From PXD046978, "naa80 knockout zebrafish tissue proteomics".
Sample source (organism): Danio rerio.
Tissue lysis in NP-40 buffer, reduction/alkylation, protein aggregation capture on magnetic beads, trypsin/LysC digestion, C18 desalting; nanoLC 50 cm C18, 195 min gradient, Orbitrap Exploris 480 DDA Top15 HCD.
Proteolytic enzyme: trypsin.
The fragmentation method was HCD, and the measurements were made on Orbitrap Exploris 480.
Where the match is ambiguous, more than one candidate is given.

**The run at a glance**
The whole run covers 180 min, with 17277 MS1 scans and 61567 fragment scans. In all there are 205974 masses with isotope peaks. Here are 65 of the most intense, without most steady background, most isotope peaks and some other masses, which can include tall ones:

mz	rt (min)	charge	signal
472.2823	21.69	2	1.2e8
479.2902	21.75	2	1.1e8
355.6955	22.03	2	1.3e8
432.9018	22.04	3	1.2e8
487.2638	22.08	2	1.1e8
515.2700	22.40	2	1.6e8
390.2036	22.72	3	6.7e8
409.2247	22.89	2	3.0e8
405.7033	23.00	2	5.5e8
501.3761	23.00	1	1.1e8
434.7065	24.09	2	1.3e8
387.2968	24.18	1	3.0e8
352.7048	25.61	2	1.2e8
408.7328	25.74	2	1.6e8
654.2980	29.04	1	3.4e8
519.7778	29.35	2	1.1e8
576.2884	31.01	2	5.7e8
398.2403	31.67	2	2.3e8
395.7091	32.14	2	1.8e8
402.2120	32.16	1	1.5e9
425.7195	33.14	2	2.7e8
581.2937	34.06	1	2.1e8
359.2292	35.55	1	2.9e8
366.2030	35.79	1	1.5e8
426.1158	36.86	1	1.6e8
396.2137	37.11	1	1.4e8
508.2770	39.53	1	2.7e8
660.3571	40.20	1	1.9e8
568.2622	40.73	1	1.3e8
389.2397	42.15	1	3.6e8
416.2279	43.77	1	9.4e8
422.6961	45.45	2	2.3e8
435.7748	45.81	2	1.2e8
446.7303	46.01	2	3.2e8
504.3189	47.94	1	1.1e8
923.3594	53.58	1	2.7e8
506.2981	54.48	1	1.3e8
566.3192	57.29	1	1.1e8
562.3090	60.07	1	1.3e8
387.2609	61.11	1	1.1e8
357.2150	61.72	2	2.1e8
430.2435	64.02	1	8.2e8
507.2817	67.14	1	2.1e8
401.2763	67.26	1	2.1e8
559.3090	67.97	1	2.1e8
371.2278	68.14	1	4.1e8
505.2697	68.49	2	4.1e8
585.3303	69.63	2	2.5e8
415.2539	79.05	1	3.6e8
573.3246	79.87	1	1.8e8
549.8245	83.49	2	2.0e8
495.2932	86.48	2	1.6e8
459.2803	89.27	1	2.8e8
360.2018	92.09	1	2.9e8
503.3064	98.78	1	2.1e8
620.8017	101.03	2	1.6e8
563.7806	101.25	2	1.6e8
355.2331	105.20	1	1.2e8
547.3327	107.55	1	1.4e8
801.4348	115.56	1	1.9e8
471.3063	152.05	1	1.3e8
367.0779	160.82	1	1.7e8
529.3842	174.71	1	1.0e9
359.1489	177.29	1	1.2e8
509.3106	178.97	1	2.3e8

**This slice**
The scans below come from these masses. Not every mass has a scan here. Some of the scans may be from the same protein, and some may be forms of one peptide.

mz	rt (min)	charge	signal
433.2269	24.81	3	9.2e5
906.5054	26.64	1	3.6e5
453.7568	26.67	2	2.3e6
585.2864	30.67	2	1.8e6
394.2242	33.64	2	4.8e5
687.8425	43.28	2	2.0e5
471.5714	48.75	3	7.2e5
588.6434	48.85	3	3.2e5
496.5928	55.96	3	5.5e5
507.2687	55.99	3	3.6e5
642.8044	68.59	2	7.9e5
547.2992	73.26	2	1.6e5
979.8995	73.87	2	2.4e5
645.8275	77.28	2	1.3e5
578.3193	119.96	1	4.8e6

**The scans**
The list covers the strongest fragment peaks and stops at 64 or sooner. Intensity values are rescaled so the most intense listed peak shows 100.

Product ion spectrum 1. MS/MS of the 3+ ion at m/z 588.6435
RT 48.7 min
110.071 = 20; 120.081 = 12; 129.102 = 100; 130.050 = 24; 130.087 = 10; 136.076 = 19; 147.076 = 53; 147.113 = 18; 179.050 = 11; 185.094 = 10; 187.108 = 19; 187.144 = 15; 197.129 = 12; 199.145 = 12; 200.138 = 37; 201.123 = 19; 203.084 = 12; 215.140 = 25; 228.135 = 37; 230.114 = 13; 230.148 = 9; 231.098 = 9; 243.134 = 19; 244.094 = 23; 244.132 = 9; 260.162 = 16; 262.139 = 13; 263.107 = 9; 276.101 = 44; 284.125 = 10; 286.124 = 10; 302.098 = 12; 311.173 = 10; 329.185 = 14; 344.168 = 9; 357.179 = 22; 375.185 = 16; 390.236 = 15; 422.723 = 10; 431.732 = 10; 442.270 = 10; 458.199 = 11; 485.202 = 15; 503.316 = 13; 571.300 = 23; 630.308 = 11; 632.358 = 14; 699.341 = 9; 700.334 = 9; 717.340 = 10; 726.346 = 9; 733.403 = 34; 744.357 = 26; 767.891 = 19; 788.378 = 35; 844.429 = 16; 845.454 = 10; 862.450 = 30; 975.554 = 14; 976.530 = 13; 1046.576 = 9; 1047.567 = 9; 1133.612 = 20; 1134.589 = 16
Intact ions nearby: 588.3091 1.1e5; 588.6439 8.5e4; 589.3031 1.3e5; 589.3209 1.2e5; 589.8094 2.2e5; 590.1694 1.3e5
Fragment assignments: 129.102 y1-H2O | 788.378 b8 | 733.403 y6 | 862.450 y7 | 1133.612 y10 | 187.108 y3-NH3^2 | 147.113 y1 | 844.429 y7-H2O | 390.236 y3 | 632.358 y5 | 975.554 y8 | 262.139 y2 | 503.316 y4 | 302.098 int. GED | 630.308 b6 | 130.087 y1-NH3 | 431.732 y7^2 | 422.723 y7-H2O^2 | 717.340 b7 | 244.132 y2-H2O | 1046.576 y9 | 699.341 b7-H2O | 230.148 b2
Peptide call: TKGEDVSALETELKDK via the M+1 peak, 0.99
Source protein: Glutathione S-transferase omega (gsto1, Q6DHK5)

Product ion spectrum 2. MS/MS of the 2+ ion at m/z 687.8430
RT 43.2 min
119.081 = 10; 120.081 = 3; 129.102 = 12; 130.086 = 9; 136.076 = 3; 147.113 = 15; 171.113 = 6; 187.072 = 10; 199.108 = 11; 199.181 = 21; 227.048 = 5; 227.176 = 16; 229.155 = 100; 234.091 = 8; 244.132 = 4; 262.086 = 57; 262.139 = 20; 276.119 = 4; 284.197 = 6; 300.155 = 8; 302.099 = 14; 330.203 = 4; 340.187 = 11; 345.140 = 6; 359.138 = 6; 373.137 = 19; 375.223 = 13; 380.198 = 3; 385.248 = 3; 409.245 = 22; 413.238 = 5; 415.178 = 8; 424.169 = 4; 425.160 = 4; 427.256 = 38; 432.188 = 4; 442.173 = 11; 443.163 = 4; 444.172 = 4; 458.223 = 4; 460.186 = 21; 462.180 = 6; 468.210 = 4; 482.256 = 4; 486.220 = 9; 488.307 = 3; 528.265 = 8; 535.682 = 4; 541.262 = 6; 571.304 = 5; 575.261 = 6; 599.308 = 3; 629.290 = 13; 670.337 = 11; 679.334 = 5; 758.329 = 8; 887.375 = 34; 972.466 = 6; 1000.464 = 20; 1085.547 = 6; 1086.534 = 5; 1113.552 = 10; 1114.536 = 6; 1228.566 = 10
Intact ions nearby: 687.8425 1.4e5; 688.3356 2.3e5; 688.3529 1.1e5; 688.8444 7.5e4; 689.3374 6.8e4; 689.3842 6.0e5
Fragment assignments: 887.375 b7 | 1000.464 b8 | 262.139 y2 | 147.113 y1 | 629.290 b5 | 375.223 y3 | 129.102 y1-H2O | 1113.552 b9 | 1228.566 b10 | 130.086 y1-NH3 | 758.329 b6 | 972.466 a8 | 1085.547 y9-H2O | 679.334 parent-NH3^2 | 1086.534 y9-NH3 | 244.132 y2-H2O | 488.307 y4
Peptide call: RDIEDEEILDK, 0.99
Source protein: Smoothelin isoform X1 (smtnb, A0A8M9Q9X3)

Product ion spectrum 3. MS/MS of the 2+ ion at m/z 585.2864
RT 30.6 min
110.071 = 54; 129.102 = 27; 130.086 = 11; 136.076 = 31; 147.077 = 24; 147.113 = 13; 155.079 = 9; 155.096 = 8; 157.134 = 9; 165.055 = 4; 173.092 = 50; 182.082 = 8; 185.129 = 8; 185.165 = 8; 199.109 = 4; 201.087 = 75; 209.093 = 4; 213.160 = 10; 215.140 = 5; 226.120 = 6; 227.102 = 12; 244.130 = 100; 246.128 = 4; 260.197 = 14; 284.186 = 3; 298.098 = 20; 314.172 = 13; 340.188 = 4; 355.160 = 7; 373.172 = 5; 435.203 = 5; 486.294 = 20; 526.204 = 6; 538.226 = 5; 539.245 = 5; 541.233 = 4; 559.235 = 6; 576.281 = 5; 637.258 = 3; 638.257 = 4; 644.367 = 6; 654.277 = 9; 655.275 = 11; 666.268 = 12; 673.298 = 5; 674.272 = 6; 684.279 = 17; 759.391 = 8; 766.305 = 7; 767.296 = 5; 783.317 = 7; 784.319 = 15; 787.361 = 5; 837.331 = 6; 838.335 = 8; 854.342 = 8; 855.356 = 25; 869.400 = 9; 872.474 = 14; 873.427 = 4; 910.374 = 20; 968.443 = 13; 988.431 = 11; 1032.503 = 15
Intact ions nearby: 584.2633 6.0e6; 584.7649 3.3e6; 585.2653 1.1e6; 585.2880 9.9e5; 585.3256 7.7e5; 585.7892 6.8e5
Fragment assignments: 110.071 imm. H | 129.102 y1-H2O | 486.294 y4 | 910.374 b8 | 298.098 b2 | 684.279 b6 | 1032.503 y9 | 872.474 y8 | 260.197 y2 | 147.113 y1 | 314.172 y6-NH3^2 | 666.268 b6-H2O | 130.086 y1-NH3 | 759.391 y7 | 644.367 y6 | 526.204 b4 | 576.281 parent-H2O^2 | 340.188 int. PEL
Peptide call: HC(+57.02)LDGTPELK, 0.99
Source protein: Glutathione S-transferase omega (gsto1, Q6DHK5)

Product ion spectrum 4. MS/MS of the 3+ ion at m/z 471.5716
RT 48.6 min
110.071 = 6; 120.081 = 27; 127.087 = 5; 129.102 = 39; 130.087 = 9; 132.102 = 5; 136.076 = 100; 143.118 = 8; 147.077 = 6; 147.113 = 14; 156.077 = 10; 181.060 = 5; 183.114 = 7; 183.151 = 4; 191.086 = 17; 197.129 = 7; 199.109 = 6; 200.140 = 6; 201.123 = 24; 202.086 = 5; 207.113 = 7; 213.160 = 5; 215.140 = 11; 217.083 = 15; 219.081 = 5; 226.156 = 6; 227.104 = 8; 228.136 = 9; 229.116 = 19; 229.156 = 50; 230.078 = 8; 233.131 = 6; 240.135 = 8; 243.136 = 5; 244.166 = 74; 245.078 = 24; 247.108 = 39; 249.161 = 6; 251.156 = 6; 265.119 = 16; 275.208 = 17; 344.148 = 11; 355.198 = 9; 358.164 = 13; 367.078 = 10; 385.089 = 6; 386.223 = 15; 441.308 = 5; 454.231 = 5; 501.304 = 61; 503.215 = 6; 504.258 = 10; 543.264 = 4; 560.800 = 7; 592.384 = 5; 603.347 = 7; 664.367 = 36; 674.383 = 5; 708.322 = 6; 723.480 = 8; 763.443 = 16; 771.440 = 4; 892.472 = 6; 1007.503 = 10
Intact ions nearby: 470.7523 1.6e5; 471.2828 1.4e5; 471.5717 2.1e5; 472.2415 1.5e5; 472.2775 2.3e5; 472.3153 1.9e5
Fragment assignments: 136.076 imm. Y | 501.304 y4 | 129.102 y1-H2O | 664.367 y5 | 275.208 y2 | 763.443 y6 | 265.119 a2 | 147.113 y1 | 358.164 int. LDE | 344.148 int. DEV | 504.258 y8^2 | 1007.503 y8 | 355.198 int. PEK | 130.087 y1-NH3 | 560.800 y9^2 | 503.215 b4-H2O | 892.472 y7 | 251.156 y4^2
Peptide call: EYLDEVYPEKK, 0.99
Source protein: Glutathione S-transferase omega (gsto1, Q6DHK5)

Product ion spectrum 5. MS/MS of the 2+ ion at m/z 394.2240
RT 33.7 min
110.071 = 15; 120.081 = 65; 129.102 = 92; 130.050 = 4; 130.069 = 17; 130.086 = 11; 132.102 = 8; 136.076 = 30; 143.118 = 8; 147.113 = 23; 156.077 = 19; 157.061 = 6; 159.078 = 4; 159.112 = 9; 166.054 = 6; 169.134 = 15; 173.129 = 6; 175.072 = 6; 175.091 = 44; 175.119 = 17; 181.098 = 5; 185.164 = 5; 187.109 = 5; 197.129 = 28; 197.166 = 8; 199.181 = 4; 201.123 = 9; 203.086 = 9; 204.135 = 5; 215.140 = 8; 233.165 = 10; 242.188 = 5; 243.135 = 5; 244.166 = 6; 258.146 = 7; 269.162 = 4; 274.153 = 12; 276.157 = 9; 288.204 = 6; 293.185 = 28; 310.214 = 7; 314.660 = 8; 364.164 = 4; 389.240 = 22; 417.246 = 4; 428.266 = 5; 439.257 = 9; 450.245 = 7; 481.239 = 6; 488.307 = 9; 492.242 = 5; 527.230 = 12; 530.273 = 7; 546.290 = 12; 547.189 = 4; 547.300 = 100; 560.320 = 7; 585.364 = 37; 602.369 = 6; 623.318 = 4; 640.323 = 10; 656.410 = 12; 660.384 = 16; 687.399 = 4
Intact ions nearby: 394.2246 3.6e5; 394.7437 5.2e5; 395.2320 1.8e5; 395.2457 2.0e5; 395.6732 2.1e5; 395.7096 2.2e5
Fragment assignments: 129.102 y1-H2O | 175.091 a2 | 585.364 y5 | 293.185 y5^2 | 147.113 y1 | 389.240 y3 | 130.086 y1-NH3 | 203.086 b2 | 276.157 y2 | 488.307 y4 | 439.257 int. PVLE | 258.146 y2-H2O | 310.214 int. PVL | 623.318 b6-H2O
Peptide call: MAPVLEK, 0.99
Source protein: unspecific monooxygenase (cyp3a65, A0A8M1N818)

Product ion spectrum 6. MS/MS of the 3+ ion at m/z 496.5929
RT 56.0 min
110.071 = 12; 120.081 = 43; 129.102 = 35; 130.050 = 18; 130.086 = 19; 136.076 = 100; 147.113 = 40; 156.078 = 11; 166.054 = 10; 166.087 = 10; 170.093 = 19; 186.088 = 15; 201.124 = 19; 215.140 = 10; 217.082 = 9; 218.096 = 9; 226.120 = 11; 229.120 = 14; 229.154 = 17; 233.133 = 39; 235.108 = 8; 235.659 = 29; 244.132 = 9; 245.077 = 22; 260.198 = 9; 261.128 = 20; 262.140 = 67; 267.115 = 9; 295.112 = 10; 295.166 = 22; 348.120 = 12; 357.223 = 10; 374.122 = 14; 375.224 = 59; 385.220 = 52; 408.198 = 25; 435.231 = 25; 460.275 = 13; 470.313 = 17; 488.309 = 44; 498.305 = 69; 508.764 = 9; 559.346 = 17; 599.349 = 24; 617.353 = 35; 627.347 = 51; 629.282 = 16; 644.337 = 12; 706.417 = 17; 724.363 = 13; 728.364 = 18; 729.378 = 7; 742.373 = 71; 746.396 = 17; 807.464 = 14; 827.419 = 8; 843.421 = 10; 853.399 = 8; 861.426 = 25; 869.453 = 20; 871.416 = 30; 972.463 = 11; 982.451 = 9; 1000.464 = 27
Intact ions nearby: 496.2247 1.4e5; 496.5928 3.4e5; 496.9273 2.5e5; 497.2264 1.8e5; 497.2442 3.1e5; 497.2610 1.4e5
Compared with scan 2, this peptide measures about 113.09 Da heavier. Shared peaks include that scan's y1, y2, y3 and y4. Moved by the same mass: scan 2's b5 to 742.373 (b6 here), b6 to 871.416 (b7 here), b7 to 1000.464 (b8 here).
Fragment assignments: 742.373 b6 | 498.305 b4 | 262.140 y2 | 375.224 y3 | 385.220 b3 | 627.347 b5 | 488.309 y4 | 147.113 y1 | 617.353 y5 | 129.102 y1-H2O | 871.416 b7 | 1000.464 b8 | 861.426 y7 | 599.349 a5 | 245.077 int. ED | 130.086 y1-NH3 | 201.124 int. DI-CO | 746.396 y6 | 470.313 a4 | 229.120 int. DI | 374.122 int. EDE | 724.363 b6-H2O | 972.463 y8-H2O | 843.421 a7 | 357.223 a3 | 217.082 int. ED-CO | 982.451 b8-H2O | 244.132 y2-H2O | 853.399 b7-H2O
Peptide call: LRDIEDEEILDK, 0.99
Source protein: Smoothelin isoform X1 (smtnb, A0A8M9Q9X3)

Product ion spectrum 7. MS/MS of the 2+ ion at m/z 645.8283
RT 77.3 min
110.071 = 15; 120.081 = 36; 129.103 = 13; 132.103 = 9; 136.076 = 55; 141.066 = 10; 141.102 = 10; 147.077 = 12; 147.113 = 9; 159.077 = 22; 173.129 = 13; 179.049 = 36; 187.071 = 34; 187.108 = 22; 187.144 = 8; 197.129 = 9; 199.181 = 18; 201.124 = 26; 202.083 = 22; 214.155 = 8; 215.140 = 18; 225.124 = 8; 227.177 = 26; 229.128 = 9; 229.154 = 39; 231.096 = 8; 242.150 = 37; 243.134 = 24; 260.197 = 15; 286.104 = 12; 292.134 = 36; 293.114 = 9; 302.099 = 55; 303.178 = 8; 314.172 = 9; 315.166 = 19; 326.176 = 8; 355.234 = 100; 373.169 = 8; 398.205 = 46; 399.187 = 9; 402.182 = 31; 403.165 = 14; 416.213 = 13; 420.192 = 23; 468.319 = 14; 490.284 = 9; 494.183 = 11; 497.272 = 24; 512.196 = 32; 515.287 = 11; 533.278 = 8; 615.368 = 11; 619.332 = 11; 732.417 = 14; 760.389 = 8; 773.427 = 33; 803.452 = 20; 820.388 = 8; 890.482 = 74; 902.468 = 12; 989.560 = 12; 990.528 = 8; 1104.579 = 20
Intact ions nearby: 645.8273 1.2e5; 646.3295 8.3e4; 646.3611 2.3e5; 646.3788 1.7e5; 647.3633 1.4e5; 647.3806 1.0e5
Fragment assignments: 890.482 y8 | 302.099 b3 | 187.071 b2 | 159.077 a2 | 803.452 y7 | 1104.579 y10 | 260.197 y2 | 732.417 y6 | 129.103 y1-H2O | 989.560 y9 | 619.332 y5 | 490.284 y4 | 147.113 y1 | 314.172 int. ALE
Peptide call: GEDVSALETELK, 0.99
Source protein: Glutathione S-transferase omega (gsto1, Q6DHK5)

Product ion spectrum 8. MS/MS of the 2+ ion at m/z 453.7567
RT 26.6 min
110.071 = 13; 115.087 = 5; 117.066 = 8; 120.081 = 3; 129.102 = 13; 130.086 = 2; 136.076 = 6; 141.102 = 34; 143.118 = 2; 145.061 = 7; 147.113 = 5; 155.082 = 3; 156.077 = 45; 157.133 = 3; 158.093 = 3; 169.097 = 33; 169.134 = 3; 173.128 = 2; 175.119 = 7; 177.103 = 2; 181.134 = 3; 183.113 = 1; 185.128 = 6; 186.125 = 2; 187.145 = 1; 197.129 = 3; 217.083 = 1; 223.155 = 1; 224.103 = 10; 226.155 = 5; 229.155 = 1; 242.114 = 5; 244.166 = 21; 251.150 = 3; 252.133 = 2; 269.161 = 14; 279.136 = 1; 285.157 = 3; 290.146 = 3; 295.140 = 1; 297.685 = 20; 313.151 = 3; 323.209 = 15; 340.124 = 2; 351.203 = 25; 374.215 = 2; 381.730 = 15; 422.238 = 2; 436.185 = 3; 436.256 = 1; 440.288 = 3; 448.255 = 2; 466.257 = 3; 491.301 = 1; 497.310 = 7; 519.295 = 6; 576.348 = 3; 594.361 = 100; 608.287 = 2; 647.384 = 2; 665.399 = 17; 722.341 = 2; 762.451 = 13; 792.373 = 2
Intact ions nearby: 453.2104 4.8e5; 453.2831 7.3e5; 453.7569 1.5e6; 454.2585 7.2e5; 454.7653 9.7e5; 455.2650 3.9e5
Fragment assignments: 594.361 y6 | 141.102 int. PA-CO | 169.097 int. PA | 351.203 int. PGPV | 244.166 y2 | 297.685 y6^2 | 665.399 y7 | 381.730 y8^2 | 129.102 y1-H2O | 762.451 y8 | 224.103 b3-H2O | 117.066 a2 | 145.061 b2 | 497.310 y5 | 519.295 int. PAPGPV | 147.113 y1 | 242.114 b3 | 226.155 y2-H2O | 313.151 b4 | 440.288 y4 | 169.134 int. PV-CO | 285.157 a4 | 155.082 int. PG | 197.129 int. PV | 252.133 int. PGP | 130.086 y1-NH3 | 448.255 int. PGPVP | 295.140 b4-H2O
Peptide call: GSPAPGPVPK, 0.99
Source protein: Glutathione S-transferase omega (gsto1, Q6DHK5)

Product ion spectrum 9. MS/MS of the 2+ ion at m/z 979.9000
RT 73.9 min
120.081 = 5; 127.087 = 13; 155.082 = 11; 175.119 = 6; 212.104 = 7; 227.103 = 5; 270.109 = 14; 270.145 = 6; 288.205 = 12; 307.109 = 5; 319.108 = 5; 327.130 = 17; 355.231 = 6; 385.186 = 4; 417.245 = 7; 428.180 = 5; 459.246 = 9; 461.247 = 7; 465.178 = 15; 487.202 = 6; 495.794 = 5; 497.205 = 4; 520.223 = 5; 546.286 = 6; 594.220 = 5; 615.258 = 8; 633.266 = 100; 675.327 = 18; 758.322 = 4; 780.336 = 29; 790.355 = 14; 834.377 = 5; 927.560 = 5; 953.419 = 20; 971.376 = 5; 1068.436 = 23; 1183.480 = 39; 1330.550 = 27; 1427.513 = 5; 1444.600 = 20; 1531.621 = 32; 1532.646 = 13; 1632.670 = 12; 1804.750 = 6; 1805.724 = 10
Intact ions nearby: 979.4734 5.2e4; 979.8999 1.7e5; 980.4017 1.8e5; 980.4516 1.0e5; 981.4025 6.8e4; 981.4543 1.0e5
Fragment assignments: 1183.480 y9 | 1531.621 y12 | 1330.550 y10 | 1068.436 y8 | 1444.600 y11 | 953.419 y7 | 675.327 y5 | 327.130 b4 | 790.355 y6 | 270.109 int. PGD | 127.087 a2 | 288.205 y2 | 1632.670 y13 | 155.082 b2 | 417.245 y3 | 212.104 b3 | 1804.750 y15 | 175.119 y1 | 546.286 y4 | 971.376 parent-NH3^2 | 428.180 b5 | 120.081 imm. F | 758.322 b8-H2O | 497.205 b6-H2O
Peptide call: GPGDTSNFDDYDEEEIR, 0.98
Source protein: cAMP-dependent protein kinase catalytic subunit alpha (prkacaa, A0A8M9PZU3)

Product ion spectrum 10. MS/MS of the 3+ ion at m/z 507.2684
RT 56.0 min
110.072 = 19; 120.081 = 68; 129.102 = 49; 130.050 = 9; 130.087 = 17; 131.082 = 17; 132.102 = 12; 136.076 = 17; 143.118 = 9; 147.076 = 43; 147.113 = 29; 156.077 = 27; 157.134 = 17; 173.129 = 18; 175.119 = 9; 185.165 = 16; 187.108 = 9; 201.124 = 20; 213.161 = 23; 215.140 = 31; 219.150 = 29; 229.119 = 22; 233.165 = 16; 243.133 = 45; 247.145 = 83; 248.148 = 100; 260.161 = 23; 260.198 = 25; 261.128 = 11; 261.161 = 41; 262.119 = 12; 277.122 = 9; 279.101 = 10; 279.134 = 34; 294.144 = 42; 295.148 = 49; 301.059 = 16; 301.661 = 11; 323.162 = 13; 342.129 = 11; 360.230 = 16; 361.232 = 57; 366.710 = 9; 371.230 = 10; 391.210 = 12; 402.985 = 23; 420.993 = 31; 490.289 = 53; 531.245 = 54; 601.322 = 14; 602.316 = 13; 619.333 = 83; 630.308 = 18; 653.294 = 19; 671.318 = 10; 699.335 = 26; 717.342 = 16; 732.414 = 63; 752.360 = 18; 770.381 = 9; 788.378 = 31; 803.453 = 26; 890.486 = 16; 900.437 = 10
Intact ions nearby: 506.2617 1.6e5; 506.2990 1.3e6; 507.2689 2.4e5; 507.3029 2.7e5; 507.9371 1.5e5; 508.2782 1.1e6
Relative to scan 7, the neutral mass is about 229.14 Da heavier. Shared peaks include that scan's y1, y2, y4, y5, y6, y7 and y8. Shifted by that mass: that scan's b3 to 531.245 (b5 here).
Fragment assignments: 619.333 y5 | 732.414 y6 | 531.245 b5 | 490.289 y4 | 129.102 y1-H2O | 788.378 b8 | 147.113 y1 | 699.335 b7-H2O | 803.453 y7 | 260.198 y2 | 630.308 b6 | 130.087 y1-NH3 | 890.486 y8 | 717.342 b7 | 601.322 y5-H2O | 602.316 a6 | 371.230 y3-H2O | 366.710 y6^2
Peptide call: TKGEDVSALETELK, 0.99
Source protein: Glutathione S-transferase omega (gsto1, Q6DHK5)

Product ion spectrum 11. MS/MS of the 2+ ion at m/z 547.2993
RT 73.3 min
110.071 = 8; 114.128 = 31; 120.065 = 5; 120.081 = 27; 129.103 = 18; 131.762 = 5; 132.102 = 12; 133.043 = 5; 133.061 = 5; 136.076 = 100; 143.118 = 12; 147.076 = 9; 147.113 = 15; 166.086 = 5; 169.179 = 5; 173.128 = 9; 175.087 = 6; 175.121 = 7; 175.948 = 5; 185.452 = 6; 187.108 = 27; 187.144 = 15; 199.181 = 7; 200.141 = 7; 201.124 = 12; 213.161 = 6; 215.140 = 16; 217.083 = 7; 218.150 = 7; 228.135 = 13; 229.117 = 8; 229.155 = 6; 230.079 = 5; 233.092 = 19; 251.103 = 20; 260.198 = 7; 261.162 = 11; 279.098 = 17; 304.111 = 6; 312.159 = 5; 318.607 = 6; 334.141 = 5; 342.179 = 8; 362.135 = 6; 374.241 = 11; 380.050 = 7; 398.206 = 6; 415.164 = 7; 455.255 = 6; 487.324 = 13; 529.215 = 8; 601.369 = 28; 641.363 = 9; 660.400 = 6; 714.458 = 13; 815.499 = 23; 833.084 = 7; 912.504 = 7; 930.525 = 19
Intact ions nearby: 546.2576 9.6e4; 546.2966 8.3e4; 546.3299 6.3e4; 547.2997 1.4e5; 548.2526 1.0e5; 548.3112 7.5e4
Fragment assignments: 136.076 imm. Y | 601.369 y5 | 815.499 y7 | 251.103 a2 | 930.525 y8 | 129.103 y1-H2O | 279.098 b2 | 147.113 y1 | 714.458 y6 | 487.324 y4 | 374.241 y3 | 342.179 int. NIN | 260.198 y2 | 362.135 b3-H2O
Peptide call: YDTININLK, 0.99
Source protein: Glutathione S-transferase omega (gsto1, Q6DHK5)

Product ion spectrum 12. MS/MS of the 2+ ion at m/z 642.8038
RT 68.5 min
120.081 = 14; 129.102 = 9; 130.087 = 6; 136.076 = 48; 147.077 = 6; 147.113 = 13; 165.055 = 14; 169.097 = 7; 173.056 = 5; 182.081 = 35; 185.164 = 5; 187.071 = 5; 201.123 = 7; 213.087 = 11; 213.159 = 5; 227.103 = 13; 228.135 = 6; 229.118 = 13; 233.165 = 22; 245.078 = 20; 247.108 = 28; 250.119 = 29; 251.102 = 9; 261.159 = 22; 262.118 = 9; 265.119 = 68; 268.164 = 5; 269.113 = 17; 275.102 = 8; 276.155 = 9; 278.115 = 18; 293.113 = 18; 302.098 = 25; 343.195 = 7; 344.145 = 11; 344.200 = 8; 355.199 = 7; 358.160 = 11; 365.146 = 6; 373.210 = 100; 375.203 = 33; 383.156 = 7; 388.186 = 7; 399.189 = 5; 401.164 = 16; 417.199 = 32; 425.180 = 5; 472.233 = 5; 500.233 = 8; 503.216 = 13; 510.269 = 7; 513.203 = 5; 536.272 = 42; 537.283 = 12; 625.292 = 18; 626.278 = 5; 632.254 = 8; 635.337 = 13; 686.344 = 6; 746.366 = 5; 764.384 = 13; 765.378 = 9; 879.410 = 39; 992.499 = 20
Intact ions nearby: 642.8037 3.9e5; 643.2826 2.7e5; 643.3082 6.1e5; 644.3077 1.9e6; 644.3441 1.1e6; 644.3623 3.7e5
Relative to scan 4, the neutral mass is about 128.10 Da lighter. Shared peaks include that scan's y1. Shifted by that mass: scan 4's y4 to 373.210 (y3 here), y5 to 536.272 (y4 here), y6 to 635.337 (y5 here), y7 to 764.384 (y6 here), y8 to 879.410 (y7 here).
Fragment assignments: 373.210 y3 | 265.119 a2 | 136.076 imm. Y | 536.272 y4 | 879.410 y7 | 992.499 y8 | 245.078 int. DE | 293.113 b2 | 147.113 y1 | 227.103 int. PE | 229.118 int. LD | 635.337 y5 | 503.216 b4-H2O | 764.384 y6 | 358.160 int. LDE | 344.145 int. DEV | 129.102 y1-H2O | 276.155 y2 | 275.102 b2-H2O | 632.254 b5-H2O | 201.123 int. LD-CO | 355.199 y3-H2O | 388.186 b3-H2O | 130.087 y1-NH3 | 746.366 y6-H2O
Peptide call: EYLDEVYPEK, 0.99
Source protein: Glutathione S-transferase omega (gsto1, Q6DHK5)

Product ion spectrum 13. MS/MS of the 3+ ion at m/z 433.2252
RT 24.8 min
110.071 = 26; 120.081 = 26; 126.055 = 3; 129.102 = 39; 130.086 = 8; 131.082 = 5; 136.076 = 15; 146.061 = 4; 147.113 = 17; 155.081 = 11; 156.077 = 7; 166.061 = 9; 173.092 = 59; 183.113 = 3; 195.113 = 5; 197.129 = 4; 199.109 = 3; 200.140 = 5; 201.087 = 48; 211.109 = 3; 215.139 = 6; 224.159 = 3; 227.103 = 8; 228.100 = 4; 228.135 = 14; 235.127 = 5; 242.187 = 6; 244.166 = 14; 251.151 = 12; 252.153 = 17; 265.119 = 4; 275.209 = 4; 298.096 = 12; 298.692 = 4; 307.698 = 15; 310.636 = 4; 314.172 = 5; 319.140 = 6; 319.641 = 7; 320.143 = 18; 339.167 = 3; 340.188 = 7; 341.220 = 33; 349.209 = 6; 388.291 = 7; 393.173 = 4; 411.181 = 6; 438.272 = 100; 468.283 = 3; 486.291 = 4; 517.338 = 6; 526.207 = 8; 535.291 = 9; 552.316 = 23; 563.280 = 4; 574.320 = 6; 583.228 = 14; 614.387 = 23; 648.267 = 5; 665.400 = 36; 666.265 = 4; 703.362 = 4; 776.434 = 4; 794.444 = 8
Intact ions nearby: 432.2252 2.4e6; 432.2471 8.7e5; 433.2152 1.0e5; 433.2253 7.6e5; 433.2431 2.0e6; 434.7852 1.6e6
Against scan 3, the neutral mass is about 128.10 Da heavier. Recurring here: that scan's b2, b4 and y1. Shifted by that mass: that scan's y2 to 388.291 (y3 here), y4 to 614.387 (y5 here).
Fragment assignments: 129.102 y1-H2O | 110.071 imm. H | 614.387 y5 | 147.113 y1 | 307.698 y5^2 | 583.228 b5 | 298.096 b2 | 130.086 y1-NH3 | 526.207 b4 | 340.188 int. PEL | 388.291 y3 | 517.338 y4 | 411.181 b3 | 666.265 b6-H2O | 275.209 y2 | 298.692 y5-H2O^2 | 393.173 b3-H2O | 468.283 int. PELK
Peptide call: HC(+57.02)LDGTPELKK, 0.99
Source protein: Glutathione S-transferase omega (gsto1, Q6DHK5)

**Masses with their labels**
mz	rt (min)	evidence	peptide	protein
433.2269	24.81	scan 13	HC(+57.02)LDGTPELKK	gsto1
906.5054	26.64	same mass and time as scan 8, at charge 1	GSPAPGPVPK	gsto1
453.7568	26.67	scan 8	GSPAPGPVPK	gsto1
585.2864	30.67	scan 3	HC(+57.02)LDGTPELK	gsto1
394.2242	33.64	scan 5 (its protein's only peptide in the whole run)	MAPVLEK	cyp3a65 (rests on one peptide)
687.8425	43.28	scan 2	RDIEDEEILDK	smtnb
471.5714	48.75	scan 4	EYLDEVYPEKK	gsto1
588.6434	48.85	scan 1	TKGEDVSALETELKDK via the M+1 peak	gsto1
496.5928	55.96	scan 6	LRDIEDEEILDK	smtnb
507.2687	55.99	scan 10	TKGEDVSALETELK	gsto1
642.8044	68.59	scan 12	EYLDEVYPEK	gsto1
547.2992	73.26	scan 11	YDTININLK	gsto1
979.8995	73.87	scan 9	GPGDTSNFDDYDEEEIR	prkacaa
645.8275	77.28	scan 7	GEDVSALETELK	gsto1
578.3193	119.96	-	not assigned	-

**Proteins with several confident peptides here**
- Scans 1, 3, 4, 7, 8, 10, 11, 12 and 13: 9 peptides of Glutathione S-transferase omega (gsto1, Q6DHK5). These scans cover residues 11-20, 48-56, 90-100, 134-149 and 191-201 of its 240 residues.
- Scans 2 and 6: 2 peptides of Smoothelin isoform X1 (smtnb, A0A8M9Q9X3). These scans cover residues 566-577 of its 910 residues.